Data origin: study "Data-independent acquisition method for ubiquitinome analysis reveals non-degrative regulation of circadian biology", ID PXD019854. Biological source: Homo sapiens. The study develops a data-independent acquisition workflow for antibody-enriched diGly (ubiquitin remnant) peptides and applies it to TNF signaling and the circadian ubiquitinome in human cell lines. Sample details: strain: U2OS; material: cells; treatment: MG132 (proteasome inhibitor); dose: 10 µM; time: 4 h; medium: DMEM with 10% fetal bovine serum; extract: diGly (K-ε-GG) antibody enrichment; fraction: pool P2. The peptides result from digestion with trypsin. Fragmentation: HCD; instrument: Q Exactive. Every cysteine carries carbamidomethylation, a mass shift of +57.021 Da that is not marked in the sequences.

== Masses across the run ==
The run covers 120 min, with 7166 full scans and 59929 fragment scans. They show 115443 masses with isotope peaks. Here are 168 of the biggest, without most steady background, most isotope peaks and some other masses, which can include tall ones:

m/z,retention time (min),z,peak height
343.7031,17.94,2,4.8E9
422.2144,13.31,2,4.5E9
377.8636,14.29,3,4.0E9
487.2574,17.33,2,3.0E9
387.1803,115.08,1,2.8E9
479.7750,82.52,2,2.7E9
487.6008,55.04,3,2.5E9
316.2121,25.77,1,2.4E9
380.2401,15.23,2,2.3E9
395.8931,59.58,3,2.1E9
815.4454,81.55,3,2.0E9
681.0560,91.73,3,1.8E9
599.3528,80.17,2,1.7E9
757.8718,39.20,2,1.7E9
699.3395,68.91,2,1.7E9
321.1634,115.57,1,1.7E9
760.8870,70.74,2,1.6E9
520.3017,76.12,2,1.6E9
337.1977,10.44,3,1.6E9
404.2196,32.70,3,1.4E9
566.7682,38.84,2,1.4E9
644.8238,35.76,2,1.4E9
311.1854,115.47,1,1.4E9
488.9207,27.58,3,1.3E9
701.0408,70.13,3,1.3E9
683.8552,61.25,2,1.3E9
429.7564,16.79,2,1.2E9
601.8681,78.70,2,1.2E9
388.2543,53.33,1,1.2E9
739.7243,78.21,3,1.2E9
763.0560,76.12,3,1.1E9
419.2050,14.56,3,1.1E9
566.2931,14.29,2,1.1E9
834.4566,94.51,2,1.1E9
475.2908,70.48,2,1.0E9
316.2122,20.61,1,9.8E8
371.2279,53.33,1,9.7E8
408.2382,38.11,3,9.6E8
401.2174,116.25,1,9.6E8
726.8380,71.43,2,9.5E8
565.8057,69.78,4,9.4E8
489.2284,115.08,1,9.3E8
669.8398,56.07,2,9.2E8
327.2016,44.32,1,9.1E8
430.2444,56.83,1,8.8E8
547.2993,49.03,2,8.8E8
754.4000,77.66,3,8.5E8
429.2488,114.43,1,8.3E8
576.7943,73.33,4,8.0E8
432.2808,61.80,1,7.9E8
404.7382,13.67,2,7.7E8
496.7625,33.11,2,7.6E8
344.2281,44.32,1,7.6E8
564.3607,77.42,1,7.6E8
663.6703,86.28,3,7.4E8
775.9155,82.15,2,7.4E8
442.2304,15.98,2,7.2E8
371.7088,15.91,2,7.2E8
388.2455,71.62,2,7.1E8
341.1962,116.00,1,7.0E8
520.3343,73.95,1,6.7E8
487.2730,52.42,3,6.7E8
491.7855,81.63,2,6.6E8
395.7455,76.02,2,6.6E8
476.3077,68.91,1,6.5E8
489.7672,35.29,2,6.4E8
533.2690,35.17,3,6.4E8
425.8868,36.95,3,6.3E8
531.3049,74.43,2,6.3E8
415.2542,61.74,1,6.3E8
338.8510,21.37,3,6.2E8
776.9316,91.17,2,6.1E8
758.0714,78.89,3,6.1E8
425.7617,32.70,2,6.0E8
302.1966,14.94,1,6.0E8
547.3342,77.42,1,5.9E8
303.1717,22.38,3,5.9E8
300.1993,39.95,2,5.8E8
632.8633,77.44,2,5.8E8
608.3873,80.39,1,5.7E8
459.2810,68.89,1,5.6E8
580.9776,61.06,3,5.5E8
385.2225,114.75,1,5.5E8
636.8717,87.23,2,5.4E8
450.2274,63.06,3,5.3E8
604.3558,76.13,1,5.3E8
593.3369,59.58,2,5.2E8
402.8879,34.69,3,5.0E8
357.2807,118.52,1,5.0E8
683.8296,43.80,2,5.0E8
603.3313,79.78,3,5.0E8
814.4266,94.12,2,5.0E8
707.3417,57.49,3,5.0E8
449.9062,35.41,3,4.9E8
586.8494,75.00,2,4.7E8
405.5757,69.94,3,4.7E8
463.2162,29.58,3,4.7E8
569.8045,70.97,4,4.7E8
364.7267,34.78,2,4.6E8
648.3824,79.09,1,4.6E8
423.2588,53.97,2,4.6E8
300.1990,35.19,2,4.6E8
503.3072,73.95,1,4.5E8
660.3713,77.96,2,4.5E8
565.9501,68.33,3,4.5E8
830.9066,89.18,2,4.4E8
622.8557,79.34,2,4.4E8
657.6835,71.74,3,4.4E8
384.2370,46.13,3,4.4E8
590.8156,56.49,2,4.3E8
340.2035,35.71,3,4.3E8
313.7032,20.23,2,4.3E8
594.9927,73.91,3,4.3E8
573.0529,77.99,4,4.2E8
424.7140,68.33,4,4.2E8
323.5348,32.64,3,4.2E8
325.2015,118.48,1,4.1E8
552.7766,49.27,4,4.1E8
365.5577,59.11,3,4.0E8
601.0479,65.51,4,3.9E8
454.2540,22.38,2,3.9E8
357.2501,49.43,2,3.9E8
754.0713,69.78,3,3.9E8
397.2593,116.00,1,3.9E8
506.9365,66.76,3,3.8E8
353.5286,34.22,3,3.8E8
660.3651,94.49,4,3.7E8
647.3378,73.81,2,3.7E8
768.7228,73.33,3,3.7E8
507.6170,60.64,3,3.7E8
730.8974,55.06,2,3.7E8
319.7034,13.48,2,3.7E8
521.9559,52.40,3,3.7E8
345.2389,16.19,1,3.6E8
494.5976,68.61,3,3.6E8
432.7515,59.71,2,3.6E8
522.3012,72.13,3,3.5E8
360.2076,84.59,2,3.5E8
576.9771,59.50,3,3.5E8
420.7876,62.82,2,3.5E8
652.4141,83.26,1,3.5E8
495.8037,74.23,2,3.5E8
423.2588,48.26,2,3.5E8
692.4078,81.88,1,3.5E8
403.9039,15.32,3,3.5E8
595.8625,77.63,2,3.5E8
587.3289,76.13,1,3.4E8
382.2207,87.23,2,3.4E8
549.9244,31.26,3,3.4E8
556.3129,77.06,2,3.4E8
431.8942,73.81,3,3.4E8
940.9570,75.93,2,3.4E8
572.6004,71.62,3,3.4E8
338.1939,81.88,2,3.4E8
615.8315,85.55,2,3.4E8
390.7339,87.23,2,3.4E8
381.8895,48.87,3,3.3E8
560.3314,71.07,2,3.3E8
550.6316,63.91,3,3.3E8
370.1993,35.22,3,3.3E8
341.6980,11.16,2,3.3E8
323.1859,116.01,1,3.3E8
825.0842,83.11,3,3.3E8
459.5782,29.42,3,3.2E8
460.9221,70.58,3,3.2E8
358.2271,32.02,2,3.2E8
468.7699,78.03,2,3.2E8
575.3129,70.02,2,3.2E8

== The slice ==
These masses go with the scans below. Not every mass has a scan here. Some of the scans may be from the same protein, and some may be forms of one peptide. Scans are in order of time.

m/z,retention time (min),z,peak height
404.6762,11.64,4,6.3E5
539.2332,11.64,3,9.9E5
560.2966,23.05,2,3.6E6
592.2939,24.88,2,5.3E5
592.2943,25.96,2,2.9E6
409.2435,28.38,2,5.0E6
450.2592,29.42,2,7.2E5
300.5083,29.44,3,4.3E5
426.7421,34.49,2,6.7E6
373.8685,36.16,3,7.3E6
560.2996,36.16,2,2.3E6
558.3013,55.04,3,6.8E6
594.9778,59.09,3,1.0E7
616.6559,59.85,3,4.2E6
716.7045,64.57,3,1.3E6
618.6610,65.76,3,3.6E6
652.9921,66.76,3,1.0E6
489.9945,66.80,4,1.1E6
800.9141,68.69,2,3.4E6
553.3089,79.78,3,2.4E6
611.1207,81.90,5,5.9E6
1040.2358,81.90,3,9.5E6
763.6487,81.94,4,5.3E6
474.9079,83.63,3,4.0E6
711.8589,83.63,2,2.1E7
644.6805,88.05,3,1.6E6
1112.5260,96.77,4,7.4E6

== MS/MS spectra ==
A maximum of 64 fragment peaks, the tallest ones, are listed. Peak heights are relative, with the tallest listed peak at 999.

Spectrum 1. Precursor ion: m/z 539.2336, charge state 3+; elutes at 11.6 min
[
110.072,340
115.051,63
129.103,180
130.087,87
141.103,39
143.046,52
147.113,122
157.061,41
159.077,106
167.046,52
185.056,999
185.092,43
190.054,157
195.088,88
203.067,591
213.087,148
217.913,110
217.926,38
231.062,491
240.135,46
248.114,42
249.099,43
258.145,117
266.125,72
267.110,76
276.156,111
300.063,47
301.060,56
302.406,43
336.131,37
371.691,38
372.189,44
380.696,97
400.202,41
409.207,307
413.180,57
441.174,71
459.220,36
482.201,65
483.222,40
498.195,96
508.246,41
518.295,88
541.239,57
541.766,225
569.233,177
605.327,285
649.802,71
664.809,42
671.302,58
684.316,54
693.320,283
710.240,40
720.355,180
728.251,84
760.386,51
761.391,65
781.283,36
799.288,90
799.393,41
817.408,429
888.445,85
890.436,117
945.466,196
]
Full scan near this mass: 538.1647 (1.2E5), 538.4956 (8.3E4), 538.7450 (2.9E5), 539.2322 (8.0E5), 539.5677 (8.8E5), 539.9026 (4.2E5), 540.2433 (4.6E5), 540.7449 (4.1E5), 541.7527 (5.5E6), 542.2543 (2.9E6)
Sequence: DDSSEHGAPDSK[GG]EK (99%)
Source protein: WW domain binding protein 1-like (WBP1L, Q9NX94)
Fragment ions: 203.067 (a2), 231.062 (b2), 817.408 (y6), 110.072 (H immonium), 409.207 (y6++), 605.327 (y4), 693.320 (y12++), 541.766 (y9++), 945.466 (y8), 129.103 (y1-H2O), 720.355 (y5), 213.087 (internal PD), 147.113 (y1), 258.145 (y2-H2O), 276.156 (y2), 799.288 (b8), 195.088 (internal HG), 518.295 (y3), 130.087 (y1-NH3), 888.445 (y7), 728.251 (b7), 267.110 (internal EH), 266.125 (internal HGA), 441.174 (internal SSEH), 649.802 (y11++), 671.302 (internal PDSK[GG]E), 684.316 (y12-H2O++), 372.189 (internal K[GG]E), 249.099 (internal EH-H2O), 185.092 (internal PD-CO), 799.393 (y6-H2O), 400.202 (y6-H2O++), 710.240 (b7-H2O), 459.220 (internal SK[GG]E), 781.283 (b8-H2O)

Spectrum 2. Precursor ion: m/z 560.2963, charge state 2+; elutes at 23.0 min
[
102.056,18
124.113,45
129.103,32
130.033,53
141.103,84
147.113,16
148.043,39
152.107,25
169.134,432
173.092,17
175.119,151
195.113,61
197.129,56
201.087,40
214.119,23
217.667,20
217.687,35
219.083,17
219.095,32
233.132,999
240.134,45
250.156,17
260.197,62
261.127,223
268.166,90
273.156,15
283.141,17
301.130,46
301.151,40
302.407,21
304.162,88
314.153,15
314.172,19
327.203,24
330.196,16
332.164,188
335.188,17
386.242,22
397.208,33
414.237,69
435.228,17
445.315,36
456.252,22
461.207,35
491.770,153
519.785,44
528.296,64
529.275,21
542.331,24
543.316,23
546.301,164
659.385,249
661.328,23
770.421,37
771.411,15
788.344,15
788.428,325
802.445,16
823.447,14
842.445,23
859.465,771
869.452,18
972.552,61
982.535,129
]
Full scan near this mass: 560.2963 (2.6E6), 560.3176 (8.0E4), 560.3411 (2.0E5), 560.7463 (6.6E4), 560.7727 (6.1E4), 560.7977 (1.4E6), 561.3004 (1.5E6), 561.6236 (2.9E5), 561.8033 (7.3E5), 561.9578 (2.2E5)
Sequence: M[Oxidation]IAELK[GG]ER (99%)
Source protein: E3 ubiquitin-protein ligase TRIM68 (TRIM68, Q6AZZ1)
Fragment ions: 233.132 (a2), 859.465 (y6), 788.428 (y5), 659.385 (y4), 261.127 (b2), 332.164 (b3), 546.301 (y3), 175.119 (y1), 268.166 (b3-CH4SO), 304.162 (y2), 528.296 (precursor-CH4SO++), 972.552 (y7), 197.129 (b2-CH4SO), 201.087 (internal AE), 770.421 (y5-H2O), 461.207 (b4), 397.208 (b4-CH4SO), 842.445 (y6-NH3), 529.275 (y3-NH3), 314.172 (internal IAE), 102.056 (E immonium), 173.092 (internal AE-CO), 330.196 (y4++), 314.153 (b3-H2O)

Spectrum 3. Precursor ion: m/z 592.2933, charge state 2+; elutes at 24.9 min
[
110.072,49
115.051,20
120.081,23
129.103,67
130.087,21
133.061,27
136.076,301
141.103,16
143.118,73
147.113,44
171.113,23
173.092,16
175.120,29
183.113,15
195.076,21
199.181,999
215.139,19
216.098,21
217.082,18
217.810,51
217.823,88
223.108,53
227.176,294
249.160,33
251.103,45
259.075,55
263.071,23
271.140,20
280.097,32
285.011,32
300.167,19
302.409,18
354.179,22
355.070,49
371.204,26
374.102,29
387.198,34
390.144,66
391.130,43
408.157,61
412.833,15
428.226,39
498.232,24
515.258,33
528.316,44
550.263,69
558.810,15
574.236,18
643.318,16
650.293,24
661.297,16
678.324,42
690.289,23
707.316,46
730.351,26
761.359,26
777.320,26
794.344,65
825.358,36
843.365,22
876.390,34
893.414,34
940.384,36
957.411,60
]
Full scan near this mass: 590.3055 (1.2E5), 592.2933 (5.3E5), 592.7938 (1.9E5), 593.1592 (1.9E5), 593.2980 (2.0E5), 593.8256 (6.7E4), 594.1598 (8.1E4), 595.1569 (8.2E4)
Sequence: LIYSGK[GG]QM[Oxidation]N (99%)
Source protein: Ubiquitin-like protein NEDD8 (NEDD8, Q15843)
Fragment ions: 199.181 (a2), 136.076 (Y immonium), 227.176 (b2), 550.263 (internal YSGK[GG]), 390.144 (y3-H2O), 794.344 (y6), 408.157 (y3), 957.411 (y7), 223.108 (internal YS-CO), 707.316 (y5), 251.103 (internal YS), 391.130 (y3-NH3), 428.226 (internal GK[GG]Q), 940.384 (y7-NH3), 387.198 (internal SGK[GG]), 893.414 (y7-CH4SO), 515.258 (internal SGK[GG]Q), 280.097 (y2), 133.061 (y1), 371.204 (internal K[GG]Q), 730.351 (y6-CH4SO), 777.320 (y6-NH3), 650.293 (y4), 690.289 (y5-NH3), 263.071 (y2-NH3), 216.098 (y2-CH4SO), 115.051 (y1-H2O), 300.167 (internal GK[GG]), 643.318 (y5-CH4SO)

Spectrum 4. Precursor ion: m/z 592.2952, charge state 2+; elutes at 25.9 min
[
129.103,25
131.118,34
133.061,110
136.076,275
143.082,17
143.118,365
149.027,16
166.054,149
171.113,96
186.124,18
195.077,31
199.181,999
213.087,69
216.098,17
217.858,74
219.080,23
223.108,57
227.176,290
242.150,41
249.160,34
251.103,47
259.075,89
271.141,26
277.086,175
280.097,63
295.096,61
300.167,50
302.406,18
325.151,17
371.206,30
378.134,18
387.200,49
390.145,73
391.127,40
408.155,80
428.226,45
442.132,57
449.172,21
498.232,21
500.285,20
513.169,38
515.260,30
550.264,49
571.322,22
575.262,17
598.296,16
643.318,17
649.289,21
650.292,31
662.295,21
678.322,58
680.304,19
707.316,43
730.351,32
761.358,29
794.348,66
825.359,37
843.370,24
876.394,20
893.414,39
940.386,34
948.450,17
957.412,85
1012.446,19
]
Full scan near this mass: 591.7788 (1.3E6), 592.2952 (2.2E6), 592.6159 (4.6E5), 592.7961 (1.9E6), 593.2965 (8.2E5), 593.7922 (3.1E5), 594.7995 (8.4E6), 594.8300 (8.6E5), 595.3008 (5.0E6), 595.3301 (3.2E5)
Same precursor as scan 3. Shared peaks include scan 3's b2, y1, y2, y3, y4, y5, y6 and y7.
Sequence: LIYSGK[GG]QM[Oxidation]N (99%)
Source protein: Ubiquitin-like protein NEDD8 (NEDD8, Q15843)
Fragment ions: 199.181 (a2), 227.176 (b2), 136.076 (Y immonium), 133.061 (y1), 957.412 (y7), 408.155 (y3), 390.145 (y3-H2O), 794.348 (y6), 280.097 (y2), 223.108 (internal YS-CO), 300.167 (internal GK[GG]), 387.200 (internal SGK[GG]), 550.264 (internal YSGK[GG]), 251.103 (internal YS), 428.226 (internal GK[GG]Q), 707.316 (y5), 391.127 (y3-NH3), 893.414 (y7-CH4SO), 940.386 (y7-NH3), 730.351 (y6-CH4SO), 650.292 (y4), 371.206 (internal K[GG]Q), 515.260 (internal SGK[GG]Q), 216.098 (y2-CH4SO), 643.318 (y5-CH4SO), 575.262 (internal GK[GG]QM[Oxidation])

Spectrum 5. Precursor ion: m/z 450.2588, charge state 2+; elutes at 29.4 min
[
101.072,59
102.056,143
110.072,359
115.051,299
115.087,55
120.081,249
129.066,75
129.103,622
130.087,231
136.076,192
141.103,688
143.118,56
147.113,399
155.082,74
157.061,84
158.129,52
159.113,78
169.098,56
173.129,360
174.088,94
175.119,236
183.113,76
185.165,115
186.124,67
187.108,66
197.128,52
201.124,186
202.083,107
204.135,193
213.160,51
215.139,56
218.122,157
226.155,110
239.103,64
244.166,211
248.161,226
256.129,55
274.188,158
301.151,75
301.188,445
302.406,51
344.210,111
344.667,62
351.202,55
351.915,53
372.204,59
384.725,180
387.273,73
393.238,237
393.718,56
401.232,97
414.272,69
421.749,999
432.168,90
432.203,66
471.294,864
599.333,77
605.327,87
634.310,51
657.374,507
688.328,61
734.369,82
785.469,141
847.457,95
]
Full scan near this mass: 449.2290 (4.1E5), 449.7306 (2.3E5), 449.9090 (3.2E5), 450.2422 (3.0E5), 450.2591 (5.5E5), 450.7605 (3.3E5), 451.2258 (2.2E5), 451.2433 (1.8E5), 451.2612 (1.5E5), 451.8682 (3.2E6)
Sequence: K[GG]WGLGPK (99%)
Source protein: H/ACA ribonucleoprotein complex subunit DKC1 (DKC1, O60832)
Fragment ions: 471.294 (y5), 129.103 (y1-H2O), 657.374 (y6), 301.188 (y3), 147.113 (y1), 130.087 (y1-NH3), 244.166 (y2), 226.155 (y2-H2O), 401.232 (a2), 599.333 (b4), 414.272 (y4)

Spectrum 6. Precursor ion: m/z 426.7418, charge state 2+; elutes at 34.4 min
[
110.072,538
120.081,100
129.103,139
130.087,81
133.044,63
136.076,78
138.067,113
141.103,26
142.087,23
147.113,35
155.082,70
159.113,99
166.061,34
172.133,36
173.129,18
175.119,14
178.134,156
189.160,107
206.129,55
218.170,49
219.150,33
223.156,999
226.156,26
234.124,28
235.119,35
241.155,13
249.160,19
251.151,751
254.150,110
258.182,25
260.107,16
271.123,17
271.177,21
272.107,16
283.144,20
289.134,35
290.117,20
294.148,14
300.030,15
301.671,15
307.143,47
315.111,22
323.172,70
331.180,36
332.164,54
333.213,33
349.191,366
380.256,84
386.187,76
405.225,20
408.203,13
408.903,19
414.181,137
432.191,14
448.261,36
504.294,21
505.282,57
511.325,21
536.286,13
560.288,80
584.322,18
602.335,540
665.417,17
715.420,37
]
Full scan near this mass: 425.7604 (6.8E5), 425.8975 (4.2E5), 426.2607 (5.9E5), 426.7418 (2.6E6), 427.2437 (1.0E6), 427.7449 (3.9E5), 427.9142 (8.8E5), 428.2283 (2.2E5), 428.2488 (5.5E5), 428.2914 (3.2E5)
Sequence: LHPGMGLK (90%)
Source protein: E3 ubiquitin-protein ligase TRIM68 (TRIM68, Q6AZZ1)
Fragment ions: 223.156 (a2), 251.151 (b2), 602.335 (y6), 110.072 (H immonium), 129.103 (y1-H2O), 130.087 (y1-NH3), 155.082 (internal PG), 505.282 (y5), 448.261 (y4), 147.113 (y1), 235.119 (internal HP), 405.225 (b4), 301.671 (y6++)

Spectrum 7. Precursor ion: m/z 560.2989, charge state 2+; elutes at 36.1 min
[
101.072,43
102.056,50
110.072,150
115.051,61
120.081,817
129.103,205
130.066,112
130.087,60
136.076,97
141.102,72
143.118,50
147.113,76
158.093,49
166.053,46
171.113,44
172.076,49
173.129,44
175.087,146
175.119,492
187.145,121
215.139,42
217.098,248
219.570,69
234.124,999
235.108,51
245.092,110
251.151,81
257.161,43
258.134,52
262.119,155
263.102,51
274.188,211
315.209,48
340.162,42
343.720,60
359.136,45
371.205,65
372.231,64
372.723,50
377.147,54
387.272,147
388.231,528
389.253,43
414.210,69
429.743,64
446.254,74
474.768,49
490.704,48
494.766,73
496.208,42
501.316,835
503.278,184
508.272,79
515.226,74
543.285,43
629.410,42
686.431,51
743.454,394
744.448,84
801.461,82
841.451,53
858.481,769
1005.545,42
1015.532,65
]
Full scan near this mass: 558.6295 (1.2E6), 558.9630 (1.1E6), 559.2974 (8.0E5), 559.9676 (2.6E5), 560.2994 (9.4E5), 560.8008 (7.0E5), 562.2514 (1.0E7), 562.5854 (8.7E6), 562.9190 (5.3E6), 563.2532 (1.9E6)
Sequence: NFDK[GG]LNVR (99%)
Source protein: H/ACA ribonucleoprotein complex subunit DKC1 (DKC1, O60832)
Fragment ions: 234.124 (a2), 501.316 (y4), 120.081 (F immonium), 858.481 (y6), 388.231 (y3), 175.119 (y1), 743.454 (y5), 274.188 (y2), 503.278 (y7++), 262.119 (b2), 245.092 (b2-NH3), 494.766 (y7-NH3++), 371.205 (y3-NH3), 372.231 (y5++), 429.743 (y6++), 377.147 (b3), 841.451 (y6-NH3), 235.108 (internal FD-CO), 263.102 (internal FD), 158.093 (y1-NH3), 359.136 (b3-H2O), 257.161 (y2-NH3), 1005.545 (y7)

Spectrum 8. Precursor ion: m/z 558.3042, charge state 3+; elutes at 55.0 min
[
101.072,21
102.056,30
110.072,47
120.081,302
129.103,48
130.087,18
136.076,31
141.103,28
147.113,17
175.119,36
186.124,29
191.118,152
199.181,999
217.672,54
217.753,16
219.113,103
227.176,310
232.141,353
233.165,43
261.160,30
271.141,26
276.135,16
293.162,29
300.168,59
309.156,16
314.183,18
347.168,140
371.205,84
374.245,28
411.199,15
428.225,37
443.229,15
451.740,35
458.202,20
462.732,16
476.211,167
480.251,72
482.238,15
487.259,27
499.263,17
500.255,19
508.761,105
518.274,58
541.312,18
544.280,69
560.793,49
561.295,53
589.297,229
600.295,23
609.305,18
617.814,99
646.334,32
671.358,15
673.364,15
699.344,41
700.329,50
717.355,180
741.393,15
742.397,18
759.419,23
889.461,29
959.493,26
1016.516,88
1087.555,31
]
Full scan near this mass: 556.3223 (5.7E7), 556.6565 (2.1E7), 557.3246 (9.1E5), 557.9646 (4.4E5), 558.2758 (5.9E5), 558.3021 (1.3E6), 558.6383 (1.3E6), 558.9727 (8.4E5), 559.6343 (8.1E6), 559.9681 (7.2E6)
Sequence: no confident match

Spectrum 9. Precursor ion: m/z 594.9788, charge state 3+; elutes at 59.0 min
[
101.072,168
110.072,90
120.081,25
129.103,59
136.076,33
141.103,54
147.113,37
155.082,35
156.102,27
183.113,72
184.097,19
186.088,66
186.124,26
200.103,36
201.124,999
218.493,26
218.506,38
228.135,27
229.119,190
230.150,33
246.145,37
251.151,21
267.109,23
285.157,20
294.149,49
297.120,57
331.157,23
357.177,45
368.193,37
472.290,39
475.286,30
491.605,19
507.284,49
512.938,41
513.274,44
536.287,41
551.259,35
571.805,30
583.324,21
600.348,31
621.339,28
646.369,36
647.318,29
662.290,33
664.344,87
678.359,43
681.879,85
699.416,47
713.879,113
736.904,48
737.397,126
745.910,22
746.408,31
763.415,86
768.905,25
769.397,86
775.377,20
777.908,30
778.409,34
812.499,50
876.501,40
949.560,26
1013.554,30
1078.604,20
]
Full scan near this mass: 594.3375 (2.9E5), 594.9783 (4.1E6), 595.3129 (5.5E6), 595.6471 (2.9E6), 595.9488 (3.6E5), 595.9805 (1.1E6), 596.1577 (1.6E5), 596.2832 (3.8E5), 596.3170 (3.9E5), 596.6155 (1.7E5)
Sequence: DLQANVEHLVQK[GG]M[Oxidation]K (99%)
Source protein: ATP-dependent 6-phosphofructokinase, muscle type (PFKM, P08237)
Fragment ions: 201.124 (a2), 229.119 (b2), 101.072 (Q immonium), 713.879 (y11++), 110.072 (H immonium), 664.344 (y4), 769.397 (y12-NH3++), 763.415 (y5), 681.879 (y11-CH4SO++), 186.088 (internal AN), 129.103 (y1-H2O), 812.499 (y6-CH4SO), 507.284 (y7++), 294.149 (y2), 699.416 (y5-CH4SO), 357.177 (b3), 678.359 (y10++), 536.287 (y3), 876.501 (y6), 472.290 (y3-CH4SO), 147.113 (y1), 200.103 (internal QA), 778.409 (y12++ iso1), 230.150 (y2-CH4SO), 746.408 (y12-CH4SO++ iso1), 600.348 (y4-CH4SO), 571.805 (y8++), 1013.554 (y7), 475.286 (y7-CH4SO++), 777.908 (y12++), 647.318 (y4-NH3), 621.339 (y9++), 228.135 (internal VQ), 949.560 (y7-CH4SO), 768.905 (y12-H2O++), 267.109 (internal EH), 745.910 (y12-CH4SO++), 251.151 (internal HL), 285.157 (internal ANV), 1078.604 (y8-CH4SO)

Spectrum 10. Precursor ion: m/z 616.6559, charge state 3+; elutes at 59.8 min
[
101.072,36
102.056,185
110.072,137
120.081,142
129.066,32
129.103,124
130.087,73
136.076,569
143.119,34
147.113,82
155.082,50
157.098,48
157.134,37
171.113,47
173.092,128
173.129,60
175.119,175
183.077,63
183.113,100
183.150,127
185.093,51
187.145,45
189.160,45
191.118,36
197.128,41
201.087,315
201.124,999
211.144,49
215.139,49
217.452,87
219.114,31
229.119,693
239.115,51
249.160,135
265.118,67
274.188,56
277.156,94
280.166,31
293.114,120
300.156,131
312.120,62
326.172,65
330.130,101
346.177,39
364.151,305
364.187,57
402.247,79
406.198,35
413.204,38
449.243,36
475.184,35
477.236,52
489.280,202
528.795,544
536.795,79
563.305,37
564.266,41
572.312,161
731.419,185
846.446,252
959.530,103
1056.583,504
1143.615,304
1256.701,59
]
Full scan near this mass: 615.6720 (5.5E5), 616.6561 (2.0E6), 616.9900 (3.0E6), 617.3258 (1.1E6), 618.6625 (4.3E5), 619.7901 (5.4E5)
Sequence: VEAEYLSPLDK[GG]SQVR (99%)
Source protein: Zinc finger protein 217 (ZNF217, O75362)
Fragment ions: 201.124 (a2), 229.119 (b2), 136.076 (Y immonium), 528.795 (y8++), 1056.583 (y8), 201.087 (internal EA), 364.151 (internal AEY), 1143.615 (y9), 846.446 (y6), 489.280 (y4), 102.056 (E immonium), 731.419 (y5), 175.119 (y1), 572.312 (y9++), 249.160 (internal YL-CO), 300.156 (b3), 173.092 (internal EA-CO), 183.150 (internal PL-CO), 293.114 (internal EY), 959.530 (y7), 330.130 (internal EAE), 277.156 (internal YL), 402.247 (y3), 265.118 (internal EY-CO), 326.172 (internal PLD), 183.077 (internal EA-H2O), 312.120 (internal EAE-H2O), 1256.701 (y10), 364.187 (internal YLS), 274.188 (y2), 477.236 (internal AEYL), 185.093 (internal SP), 211.144 (internal PL), 157.098 (internal SP-CO), 346.177 (internal YLS-H2O), 413.204 (internal SPLD), 563.305 (y9-H2O++), 101.072 (Q immonium), 406.198 (internal EYL)

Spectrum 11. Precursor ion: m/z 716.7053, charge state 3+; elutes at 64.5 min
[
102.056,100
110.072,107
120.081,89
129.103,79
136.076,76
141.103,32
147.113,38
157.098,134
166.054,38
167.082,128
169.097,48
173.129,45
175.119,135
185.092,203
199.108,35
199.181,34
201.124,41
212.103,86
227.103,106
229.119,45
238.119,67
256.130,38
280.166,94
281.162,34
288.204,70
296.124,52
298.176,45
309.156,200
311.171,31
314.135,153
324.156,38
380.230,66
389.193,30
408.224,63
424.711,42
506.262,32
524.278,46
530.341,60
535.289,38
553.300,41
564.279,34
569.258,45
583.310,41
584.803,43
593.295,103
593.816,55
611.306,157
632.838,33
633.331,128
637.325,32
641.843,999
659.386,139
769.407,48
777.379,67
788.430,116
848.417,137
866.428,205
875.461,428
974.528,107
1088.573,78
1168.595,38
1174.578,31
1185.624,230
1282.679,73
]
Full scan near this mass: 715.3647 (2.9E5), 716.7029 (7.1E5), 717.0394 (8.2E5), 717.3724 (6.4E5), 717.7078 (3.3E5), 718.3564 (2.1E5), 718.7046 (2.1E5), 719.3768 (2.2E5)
Sequence: SPEPSLPSAPPNVSEEK[GG]LR (98%)
Source protein: Solute carrier organic anion transporter family member 4C1 (SLCO4C1, Q6ZQN7)
Fragment ions: 641.843 (y10++), 875.461 (y6), 1185.624 (y9), 866.428 (b9), 185.092 (b2), 309.156 (internal PPN), 611.306 (b6), 314.135 (b3), 659.386 (y4), 848.417 (b9-H2O), 175.119 (y1), 157.098 (a2), 633.331 (y10-NH3++), 167.082 (b2-H2O), 788.430 (y5), 974.528 (y7), 227.103 (internal PE), 593.295 (b6-H2O), 102.056 (E immonium), 280.166 (internal PSL-H2O), 212.103 (internal PN), 1088.573 (y8), 1282.679 (y10), 288.204 (y2), 777.379 (b8-H2O), 238.119 (internal PSA-H2O), 408.224 (internal PPNV), 530.341 (y3), 296.124 (b3-H2O), 169.097 (internal AP), 769.407 (y13++), 173.129 (internal SL-CO), 298.176 (internal PSL), 584.803 (y9-NH3++), 201.124 (internal SL), 583.310 (a6), 553.300 (internal PSLPSA), 1168.595 (y9-NH3), 324.156 (internal PEP), 256.130 (internal PSA), 199.108 (internal PE-CO), 564.279 (internal PSAPPN), 632.838 (y10-H2O++), 141.103 (internal AP-CO), 311.171 (internal PNV), 1174.578 (b12)

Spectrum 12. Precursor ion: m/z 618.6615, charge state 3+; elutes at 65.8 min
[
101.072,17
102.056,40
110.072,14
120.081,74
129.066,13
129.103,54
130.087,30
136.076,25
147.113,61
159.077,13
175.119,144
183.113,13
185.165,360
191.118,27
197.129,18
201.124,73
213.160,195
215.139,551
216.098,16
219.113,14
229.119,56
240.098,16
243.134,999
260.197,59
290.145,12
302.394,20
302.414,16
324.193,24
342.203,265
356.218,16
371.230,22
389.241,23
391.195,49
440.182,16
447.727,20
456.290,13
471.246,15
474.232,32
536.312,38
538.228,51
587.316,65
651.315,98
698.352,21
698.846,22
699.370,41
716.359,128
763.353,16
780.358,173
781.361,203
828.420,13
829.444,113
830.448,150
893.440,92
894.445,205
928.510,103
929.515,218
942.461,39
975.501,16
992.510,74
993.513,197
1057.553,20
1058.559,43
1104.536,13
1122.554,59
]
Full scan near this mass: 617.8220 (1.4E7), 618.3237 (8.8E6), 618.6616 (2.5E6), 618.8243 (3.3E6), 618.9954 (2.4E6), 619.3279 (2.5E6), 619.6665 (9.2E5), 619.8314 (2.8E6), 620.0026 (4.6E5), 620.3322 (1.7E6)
Sequence: VLVEQTK[GG]NEYFELK (95%)
Source protein: SLIT and NTRK-like protein 6 (SLITRK6, Q9H5Y7)
Fragment ions: 185.165 (a2), 213.160 (b2), 120.081 (F immonium), 147.113 (y1), 260.197 (y2), 129.103 (y1-H2O), 699.370 (y5), 102.056 (E immonium), 942.461 (y7), 536.312 (y4), 130.087 (y1-NH3), 136.076 (Y immonium), 389.241 (y3), 371.230 (y3-H2O), 698.846 (y10-NH3++), 698.352 (y10-H2O++), 101.072 (Q immonium), 440.182 (internal EYF), 828.420 (y6)
Probable second peptide in the scan: IEVIEIM[Oxidation]TDR (2+), giving 175.119 (y1), 243.134 (b2), 290.145 (y2), 342.203 (b3), 391.195 (y3), 538.228 (y4), 651.315 (y5), 780.358 (y6), 893.440 (y7), 992.510 (y8)

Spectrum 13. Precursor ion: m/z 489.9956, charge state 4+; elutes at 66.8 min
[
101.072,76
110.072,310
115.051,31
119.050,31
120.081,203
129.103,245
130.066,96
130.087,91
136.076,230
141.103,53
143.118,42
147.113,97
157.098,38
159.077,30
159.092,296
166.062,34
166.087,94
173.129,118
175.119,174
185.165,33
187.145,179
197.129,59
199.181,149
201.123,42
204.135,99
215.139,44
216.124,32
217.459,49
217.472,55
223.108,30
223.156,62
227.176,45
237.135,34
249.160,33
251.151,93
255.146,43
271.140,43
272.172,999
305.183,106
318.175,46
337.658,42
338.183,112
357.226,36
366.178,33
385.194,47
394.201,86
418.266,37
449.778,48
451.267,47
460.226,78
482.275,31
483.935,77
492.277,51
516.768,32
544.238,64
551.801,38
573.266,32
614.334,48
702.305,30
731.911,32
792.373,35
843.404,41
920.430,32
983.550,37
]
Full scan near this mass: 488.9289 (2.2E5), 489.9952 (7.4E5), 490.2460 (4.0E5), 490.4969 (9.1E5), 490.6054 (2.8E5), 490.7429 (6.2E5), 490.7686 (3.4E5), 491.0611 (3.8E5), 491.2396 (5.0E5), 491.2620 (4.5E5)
Sequence: TVHLYDNWIK[GG]DADPR (99%)
Source protein: Very long chain fatty acid elongase 7 (ELOVL7, A1L3X0)
Fragment ions: 272.172 (y2), 110.072 (H immonium), 159.092 (W immonium), 136.076 (Y immonium), 175.119 (y1), 173.129 (a2), 338.183 (b3), 251.151 (internal HL), 544.238 (internal K[GG]DAD), 223.156 (internal HL-CO), 614.334 (b5), 451.267 (b4), 255.146 (y2-NH3), 201.123 (b2), 843.404 (b7), 237.135 (internal VH), 573.266 (y5)

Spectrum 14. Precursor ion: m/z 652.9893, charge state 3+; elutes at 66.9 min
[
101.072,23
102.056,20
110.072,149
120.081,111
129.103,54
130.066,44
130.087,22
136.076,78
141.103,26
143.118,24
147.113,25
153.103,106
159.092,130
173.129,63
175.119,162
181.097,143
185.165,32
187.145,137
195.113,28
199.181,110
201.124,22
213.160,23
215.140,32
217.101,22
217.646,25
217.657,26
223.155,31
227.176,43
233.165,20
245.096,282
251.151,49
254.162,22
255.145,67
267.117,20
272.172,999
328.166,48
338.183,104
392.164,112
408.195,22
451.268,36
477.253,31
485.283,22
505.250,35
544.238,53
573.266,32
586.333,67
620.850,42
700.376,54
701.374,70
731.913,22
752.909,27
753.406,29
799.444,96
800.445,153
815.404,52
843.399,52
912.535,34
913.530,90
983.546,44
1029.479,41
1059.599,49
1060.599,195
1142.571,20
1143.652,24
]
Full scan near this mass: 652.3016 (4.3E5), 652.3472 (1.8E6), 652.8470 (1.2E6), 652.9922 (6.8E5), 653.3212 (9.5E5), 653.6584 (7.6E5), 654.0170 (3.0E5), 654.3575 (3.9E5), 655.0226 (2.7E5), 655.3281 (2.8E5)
The same neutral mass as scan 13, at another charge and at about the same time. Recurring here: that scan's b2, b3, b4, b7, y1, y2 and y5.
Sequence: TVHLYDNWIK[GG]DADPR (99%)
Source protein: Very long chain fatty acid elongase 7 (ELOVL7, A1L3X0)
Fragment ions: 272.172 (y2), 175.119 (y1), 110.072 (H immonium), 159.092 (W immonium), 338.183 (b3), 136.076 (Y immonium), 255.145 (y2-NH3), 173.129 (a2), 544.238 (internal K[GG]DAD), 815.404 (y6), 843.399 (b7), 251.151 (internal HL), 1029.479 (b8), 451.268 (b4), 573.266 (y5), 223.155 (internal HL-CO), 254.162 (y2-H2O), 201.124 (b2), 1142.571 (b9)
Probable second peptide in the scan: PM[Oxidation]FIVNTNVPR (2+), giving 245.096 (b2), 392.164 (b3), 485.283 (y4), 505.250 (b4), 586.333 (y5), 700.376 (y6), 799.444 (y7), 1059.599 (y9)

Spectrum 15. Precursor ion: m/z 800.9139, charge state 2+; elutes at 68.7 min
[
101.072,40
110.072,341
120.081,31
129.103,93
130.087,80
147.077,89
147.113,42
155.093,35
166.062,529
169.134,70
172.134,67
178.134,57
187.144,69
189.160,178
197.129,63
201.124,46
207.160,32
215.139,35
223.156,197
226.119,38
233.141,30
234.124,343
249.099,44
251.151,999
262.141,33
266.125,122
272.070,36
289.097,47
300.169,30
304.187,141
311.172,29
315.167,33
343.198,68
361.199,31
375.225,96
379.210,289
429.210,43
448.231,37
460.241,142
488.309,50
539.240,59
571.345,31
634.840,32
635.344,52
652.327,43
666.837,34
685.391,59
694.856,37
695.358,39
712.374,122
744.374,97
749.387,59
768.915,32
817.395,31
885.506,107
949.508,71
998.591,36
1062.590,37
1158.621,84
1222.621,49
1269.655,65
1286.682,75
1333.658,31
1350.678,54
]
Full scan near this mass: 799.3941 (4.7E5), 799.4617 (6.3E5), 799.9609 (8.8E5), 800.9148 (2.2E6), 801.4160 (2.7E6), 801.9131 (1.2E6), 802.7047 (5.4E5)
Sequence: LHGAIERDPAQHEK (75%)
Fragment ions: 251.151 (b2), 110.072 (H immonium), 379.210 (b4), 223.156 (a2), 266.125 (internal HGA), 744.374 (y13++), 129.103 (y1-H2O), 130.087 (y1-NH3), 1350.678 (y12), 1222.621 (y10), 147.113 (y1), 101.072 (Q immonium), 666.837 (y12-H2O++), 1333.658 (y12-NH3), 361.199 (b4-H2O), 233.141 (b2-H2O)

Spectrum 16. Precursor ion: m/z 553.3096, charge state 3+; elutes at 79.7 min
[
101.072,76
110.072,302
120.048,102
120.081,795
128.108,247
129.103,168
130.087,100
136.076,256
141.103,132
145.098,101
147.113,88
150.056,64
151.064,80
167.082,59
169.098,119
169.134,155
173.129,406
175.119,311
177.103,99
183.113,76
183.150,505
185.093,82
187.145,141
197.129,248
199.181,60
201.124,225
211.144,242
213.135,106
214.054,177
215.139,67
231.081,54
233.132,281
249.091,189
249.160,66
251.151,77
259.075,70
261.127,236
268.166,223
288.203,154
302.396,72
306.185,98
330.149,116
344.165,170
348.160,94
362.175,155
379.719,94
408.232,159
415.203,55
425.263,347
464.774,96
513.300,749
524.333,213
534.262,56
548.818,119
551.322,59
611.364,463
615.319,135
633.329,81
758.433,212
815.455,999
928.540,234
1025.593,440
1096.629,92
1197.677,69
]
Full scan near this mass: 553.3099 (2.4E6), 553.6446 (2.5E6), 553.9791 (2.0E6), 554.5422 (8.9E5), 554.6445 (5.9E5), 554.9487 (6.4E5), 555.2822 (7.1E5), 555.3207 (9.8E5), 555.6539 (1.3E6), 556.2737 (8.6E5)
Sequence: VTM[Oxidation]LTAPLGFSVHLR (99%)
Source protein: 5' exonuclease Apollo (DCLRE1B, Q9H816)
Fragment ions: 815.455 (y7), 120.081 (F immonium), 513.300 (y9++), 183.150 (internal PL-CO), 611.364 (y5), 1025.593 (y9), 173.129 (a2), 425.263 (y3), 175.119 (y1), 110.072 (H immonium), 233.132 (internal M[Oxidation]L-CO), 197.129 (internal LT-H2O), 211.144 (internal PL), 261.127 (internal M[Oxidation]L), 928.540 (y8), 201.124 (b2), 268.166 (internal PLG), 524.333 (y4), 758.433 (y6), 249.091 (internal TM[Oxidation]), 344.165 (internal TM[Oxidation]L-H2O), 408.232 (y7++), 362.175 (internal TM[Oxidation]L), 288.203 (y2), 187.145 (internal LT-CO), 615.319 (b6-H2O), 141.103 (internal AP-CO), 169.098 (internal AP), 548.818 (y10++), 330.149 (b3-H2O), 213.135 (y3++), 306.185 (y5++), 464.774 (y8++), 348.160 (b3), 379.719 (y6++), 1096.629 (y10), 633.329 (b6), 251.151 (internal HL), 183.113 (b2-H2O), 1197.677 (y11), 215.139 (internal LT), 231.081 (internal TM[Oxidation]-H2O)

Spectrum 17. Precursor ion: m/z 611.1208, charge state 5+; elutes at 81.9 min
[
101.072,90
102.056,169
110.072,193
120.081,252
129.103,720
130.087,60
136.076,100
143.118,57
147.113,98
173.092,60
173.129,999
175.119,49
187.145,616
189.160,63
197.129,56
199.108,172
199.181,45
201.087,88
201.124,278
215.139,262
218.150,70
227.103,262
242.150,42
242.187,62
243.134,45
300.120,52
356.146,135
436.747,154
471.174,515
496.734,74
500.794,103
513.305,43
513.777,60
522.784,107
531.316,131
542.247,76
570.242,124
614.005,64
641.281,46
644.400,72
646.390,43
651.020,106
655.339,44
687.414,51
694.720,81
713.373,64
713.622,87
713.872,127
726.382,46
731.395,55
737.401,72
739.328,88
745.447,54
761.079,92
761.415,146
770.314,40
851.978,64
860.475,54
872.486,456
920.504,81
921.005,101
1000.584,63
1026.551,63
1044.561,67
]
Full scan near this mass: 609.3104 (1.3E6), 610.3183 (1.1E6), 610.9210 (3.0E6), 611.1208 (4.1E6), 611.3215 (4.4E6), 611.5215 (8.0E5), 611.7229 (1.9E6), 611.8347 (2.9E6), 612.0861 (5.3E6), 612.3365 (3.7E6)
Sequence: SLPEEDVAEIQHAEEFLIKPESK[GG]VAK at M+1 (90%)
Source protein: H/ACA ribonucleoprotein complex subunit DKC1 (DKC1, O60832)
Fragment ions: 173.129 (a2), 129.103 (y1-H2O), 471.174 (internal PEED), 872.486 (y7), 201.124 (b2), 120.081 (F immonium), 110.072 (H immonium), 102.056 (E immonium), 436.747 (y7++), 761.415 (y19+++ iso1), 356.146 (internal PEE), 570.242 (internal PEEDV), 500.794 (y8++), 921.005 (y15++ iso1), 147.113 (y1), 761.079 (y19+++), 101.072 (Q immonium), 920.504 (y15++), 737.401 (y18+++), 218.150 (y2), 851.978 (y14++), 614.005 (y15+++), 1000.584 (y8), 130.087 (y1-NH3), 687.414 (y11++), 726.382 (internal PESK[GG]VA), 641.281 (internal PEEDVA), 655.339 (internal PESK[GG]V), 646.390 (y5)

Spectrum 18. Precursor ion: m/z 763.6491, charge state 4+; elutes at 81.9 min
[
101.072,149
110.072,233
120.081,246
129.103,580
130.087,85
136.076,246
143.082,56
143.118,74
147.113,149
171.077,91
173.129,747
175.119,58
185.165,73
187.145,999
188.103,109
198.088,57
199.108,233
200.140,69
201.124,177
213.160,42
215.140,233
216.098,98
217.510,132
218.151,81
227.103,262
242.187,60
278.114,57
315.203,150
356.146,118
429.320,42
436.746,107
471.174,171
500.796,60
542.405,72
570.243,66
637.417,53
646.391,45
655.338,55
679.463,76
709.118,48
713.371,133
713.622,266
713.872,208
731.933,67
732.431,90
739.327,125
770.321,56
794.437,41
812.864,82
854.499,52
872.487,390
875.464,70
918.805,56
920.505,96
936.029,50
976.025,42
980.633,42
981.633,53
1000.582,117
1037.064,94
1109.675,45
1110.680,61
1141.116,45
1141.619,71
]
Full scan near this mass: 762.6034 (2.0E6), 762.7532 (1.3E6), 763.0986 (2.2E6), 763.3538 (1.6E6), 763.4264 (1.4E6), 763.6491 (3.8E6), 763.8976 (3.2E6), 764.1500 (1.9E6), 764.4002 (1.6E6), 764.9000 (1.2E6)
Sequence: SLPEEDVAEIQHAEEFLIKPESK[GG]VAK at M+1 (90%)
Source protein: H/ACA ribonucleoprotein complex subunit DKC1 (DKC1, O60832)
Fragment ions: 173.129 (a2), 129.103 (y1-H2O), 872.487 (y7), 713.622 (y24++++ iso1), 120.081 (F immonium), 110.072 (H immonium), 713.872 (y24++++ iso2), 201.124 (b2), 471.174 (internal PEED), 147.113 (y1), 101.072 (Q immonium), 713.371 (y24++++), 356.146 (internal PEE), 1000.582 (y8), 436.746 (y7++), 920.505 (y15++), 130.087 (y1-NH3), 218.151 (y2), 1141.619 (y19++ iso1), 875.464 (y22+++), 200.140 (y2-H2O), 570.243 (internal PEEDV), 500.796 (y8++), 646.391 (y5), 1141.116 (y19++), 976.025 (y16-NH3++)

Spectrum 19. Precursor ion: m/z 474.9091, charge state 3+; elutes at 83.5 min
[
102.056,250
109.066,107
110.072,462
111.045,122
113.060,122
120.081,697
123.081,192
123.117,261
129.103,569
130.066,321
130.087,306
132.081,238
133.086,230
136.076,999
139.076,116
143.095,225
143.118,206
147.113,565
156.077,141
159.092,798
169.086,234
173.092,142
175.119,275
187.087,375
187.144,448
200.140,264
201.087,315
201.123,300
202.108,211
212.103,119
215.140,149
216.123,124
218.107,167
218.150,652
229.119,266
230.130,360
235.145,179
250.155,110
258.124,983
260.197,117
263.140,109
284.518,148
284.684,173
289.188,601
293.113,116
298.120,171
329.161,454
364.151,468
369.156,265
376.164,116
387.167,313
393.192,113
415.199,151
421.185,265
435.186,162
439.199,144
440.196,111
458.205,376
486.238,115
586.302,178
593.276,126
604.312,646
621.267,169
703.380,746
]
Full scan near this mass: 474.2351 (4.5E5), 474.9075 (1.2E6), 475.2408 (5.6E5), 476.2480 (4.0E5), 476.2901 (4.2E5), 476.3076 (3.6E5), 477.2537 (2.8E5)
Sequence: AWAEYVVEWAAK (99%)
Source protein: Small integral membrane protein 15 (SMIM15, Q7Z3B0)
Fragment ions: 136.076 (Y immonium), 258.124 (b2), 159.092 (W immonium), 703.380 (y6), 218.150 (y2), 604.312 (y5), 289.188 (y3), 129.103 (y1-H2O), 147.113 (y1), 364.151 (internal AEY), 329.161 (b3), 458.205 (b4), 230.130 (a2), 201.087 (internal AE), 387.167 (internal WAE), 130.087 (y1-NH3), 201.123 (y2-NH3), 229.119 (internal VE), 369.156 (internal WAE-H2O), 200.140 (y2-H2O), 102.056 (E immonium), 235.145 (internal YV-CO), 586.302 (y5-H2O), 621.267 (b5), 415.199 (internal VEW), 173.092 (internal AE-CO), 593.276 (a5), 293.113 (internal EY), 486.238 (internal VEWA), 440.196 (b4-H2O), 263.140 (internal YV)

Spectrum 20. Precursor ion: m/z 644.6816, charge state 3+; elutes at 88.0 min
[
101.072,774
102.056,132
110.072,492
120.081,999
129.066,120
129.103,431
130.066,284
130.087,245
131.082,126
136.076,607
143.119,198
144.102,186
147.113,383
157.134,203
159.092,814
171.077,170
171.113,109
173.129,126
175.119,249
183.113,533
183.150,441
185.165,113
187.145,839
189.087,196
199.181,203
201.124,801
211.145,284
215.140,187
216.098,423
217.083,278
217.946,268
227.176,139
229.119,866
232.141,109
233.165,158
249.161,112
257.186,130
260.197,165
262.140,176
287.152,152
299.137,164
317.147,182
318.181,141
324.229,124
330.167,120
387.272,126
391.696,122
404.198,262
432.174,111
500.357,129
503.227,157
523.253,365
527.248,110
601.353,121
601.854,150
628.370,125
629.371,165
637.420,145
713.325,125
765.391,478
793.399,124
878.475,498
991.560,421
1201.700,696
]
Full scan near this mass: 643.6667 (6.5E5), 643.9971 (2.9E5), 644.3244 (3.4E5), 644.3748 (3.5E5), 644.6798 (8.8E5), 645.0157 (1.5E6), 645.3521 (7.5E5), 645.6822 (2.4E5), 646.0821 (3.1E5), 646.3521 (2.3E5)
Sequence: LDTSQWPLLLK[GG]NFDK (99%)
Source protein: H/ACA ribonucleoprotein complex subunit DKC1 (DKC1, O60832)
Fragment ions: 120.081 (F immonium), 229.119 (b2), 159.092 (W immonium), 201.124 (a2), 101.072 (Q immonium), 1201.700 (y9), 878.475 (y6), 765.391 (y5), 129.103 (y1-H2O), 991.560 (y7), 147.113 (y1), 523.253 (y4), 130.087 (y1-NH3), 317.147 (internal TSQ), 262.140 (y2), 299.137 (internal TSQ-H2O), 503.227 (internal TSQW), 601.854 (y9++ iso1), 713.325 (b6-H2O), 324.229 (internal PLL), 601.353 (y9++), 330.167 (b3), 432.174 (internal DTSQ), 527.248 (b5-H2O)

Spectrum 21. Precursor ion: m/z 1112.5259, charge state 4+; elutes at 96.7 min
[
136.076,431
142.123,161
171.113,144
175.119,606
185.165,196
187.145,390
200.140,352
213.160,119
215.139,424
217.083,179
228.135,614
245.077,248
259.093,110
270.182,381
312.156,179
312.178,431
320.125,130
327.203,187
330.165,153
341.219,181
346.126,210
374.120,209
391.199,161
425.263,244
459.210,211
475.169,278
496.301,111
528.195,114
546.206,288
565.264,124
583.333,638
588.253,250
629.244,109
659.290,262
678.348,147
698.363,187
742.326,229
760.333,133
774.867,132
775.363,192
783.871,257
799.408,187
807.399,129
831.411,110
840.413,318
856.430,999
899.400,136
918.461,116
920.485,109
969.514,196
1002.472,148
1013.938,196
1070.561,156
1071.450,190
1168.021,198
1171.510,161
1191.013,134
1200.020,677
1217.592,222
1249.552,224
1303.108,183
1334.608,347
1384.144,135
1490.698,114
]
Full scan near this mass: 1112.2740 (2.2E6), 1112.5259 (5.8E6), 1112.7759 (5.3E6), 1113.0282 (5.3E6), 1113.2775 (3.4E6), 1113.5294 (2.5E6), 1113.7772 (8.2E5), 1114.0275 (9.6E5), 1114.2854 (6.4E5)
Sequence: ITDEEATK[GG]SSYLNIVGLVGSIDNDFCGTDM[Oxidation]TIGTDSALHR at M+1 (99%)
Source protein: ATP-dependent 6-phosphofructokinase, muscle type (PFKM, P08237)
Fragment ions: 856.430 (y8), 1200.020 (y22++), 583.333 (y5), 228.135 (internal LN), 175.119 (y1), 136.076 (Y immonium), 312.178 (y2), 215.139 (b2), 187.145 (a2), 270.182 (internal IVG), 200.140 (internal LN-CO), 1334.608 (y25++), 840.413 (b14++), 475.169 (internal TDEE), 659.290 (b6), 783.871 (b13++), 588.253 (b5), 245.077 (internal DE), 425.263 (y3), 742.326 (b7-H2O), 1249.552 (y23++), 1217.592 (y11), 459.210 (b4), 346.126 (internal TDE), 374.120 (internal DEE), 1168.021 (y22-CH4SO++), 969.514 (y9), 1013.938 (y18++), 185.165 (internal IV-CO), 775.363 (b13-NH3++), 1071.450 (y19++), 327.203 (internal NIV), 698.363 (y6), 799.408 (y7), 341.219 (internal LNI), 217.083 (internal TD), 312.156 (b3-H2O), 391.199 (y7-H2O++), 1171.510 (y21++), 1070.561 (y10), 330.165 (b3), 1002.472 (b8), 171.113 (internal GL), 899.400 (y16++), 1384.144 (y26++), 1191.013 (y22-H2O++), 760.333 (b7), 774.867 (b13-H2O++), 213.160 (internal IV), 918.461 (b16++), 1490.698 (y14), 496.301 (y4), 831.411 (b14-H2O++), 259.093 (internal EE)

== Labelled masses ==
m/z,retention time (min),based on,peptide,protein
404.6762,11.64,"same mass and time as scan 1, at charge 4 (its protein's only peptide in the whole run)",DDSSEHGAPDSK[GG]EK,WBP1L (rests on one peptide)
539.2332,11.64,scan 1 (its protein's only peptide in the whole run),DDSSEHGAPDSK[GG]EK,WBP1L (rests on one peptide)
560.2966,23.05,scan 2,M[Oxidation]IAELK[GG]ER,TRIM68
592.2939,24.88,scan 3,LIYSGK[GG]QM[Oxidation]N,NEDD8
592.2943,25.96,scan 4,LIYSGK[GG]QM[Oxidation]N,NEDD8
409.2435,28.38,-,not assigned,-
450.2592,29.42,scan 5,K[GG]WGLGPK,DKC1
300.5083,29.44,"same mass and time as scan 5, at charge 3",K[GG]WGLGPK,DKC1
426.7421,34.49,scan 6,LHPGMGLK,TRIM68
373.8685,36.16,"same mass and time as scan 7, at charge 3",NFDK[GG]LNVR,DKC1
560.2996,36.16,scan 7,NFDK[GG]LNVR,DKC1
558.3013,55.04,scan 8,not assigned,-
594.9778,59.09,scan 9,DLQANVEHLVQK[GG]M[Oxidation]K,PFKM
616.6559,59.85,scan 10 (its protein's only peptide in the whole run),VEAEYLSPLDK[GG]SQVR,ZNF217 (rests on one peptide)
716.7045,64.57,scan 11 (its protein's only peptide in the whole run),SPEPSLPSAPPNVSEEK[GG]LR,SLCO4C1 (rests on one peptide)
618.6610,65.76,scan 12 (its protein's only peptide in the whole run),VLVEQTK[GG]NEYFELK,SLITRK6 (rests on one peptide)
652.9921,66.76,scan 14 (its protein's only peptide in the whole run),TVHLYDNWIK[GG]DADPR,ELOVL7 (rests on one peptide)
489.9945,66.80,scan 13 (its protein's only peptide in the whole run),TVHLYDNWIK[GG]DADPR,ELOVL7 (rests on one peptide)
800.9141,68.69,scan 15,LHGAIERDPAQHEK (uncertain),-
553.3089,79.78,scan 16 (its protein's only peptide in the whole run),VTM[Oxidation]LTAPLGFSVHLR,DCLRE1B (rests on one peptide)
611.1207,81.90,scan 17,SLPEEDVAEIQHAEEFLIKPESK[GG]VAK at M+1,DKC1
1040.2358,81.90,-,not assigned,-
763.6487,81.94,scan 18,SLPEEDVAEIQHAEEFLIKPESK[GG]VAK at M+1,DKC1
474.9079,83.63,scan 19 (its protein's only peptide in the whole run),AWAEYVVEWAAK,SMIM15 (rests on one peptide)
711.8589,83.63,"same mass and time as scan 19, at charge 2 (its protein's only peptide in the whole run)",AWAEYVVEWAAK,SMIM15 (rests on one peptide)
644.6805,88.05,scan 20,LDTSQWPLLLK[GG]NFDK,DKC1
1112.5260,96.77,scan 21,ITDEEATK[GG]SSYLNIVGLVGSIDNDFCGTDM[Oxidation]TIGTDSALHR at M+1,PFKM

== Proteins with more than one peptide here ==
- Scans 2 and 6: 2 peptides of E3 ubiquitin-protein ligase TRIM68 (TRIM68, Q6AZZ1). These scans cover residues 87-94 and 244-251 of its 485 residues.
- Scans 5, 7, 17, 18 and 20: 4 peptides of H/ACA ribonucleoprotein complex subunit DKC1 (DKC1, O60832). These scans cover residues 21-65 and 379-385 of its 514 residues.
- Scans 9 and 21: 2 peptides of ATP-dependent 6-phosphofructokinase, muscle type (PFKM, P08237). These scans cover residues 145-184 and 604-617 of its 780 residues.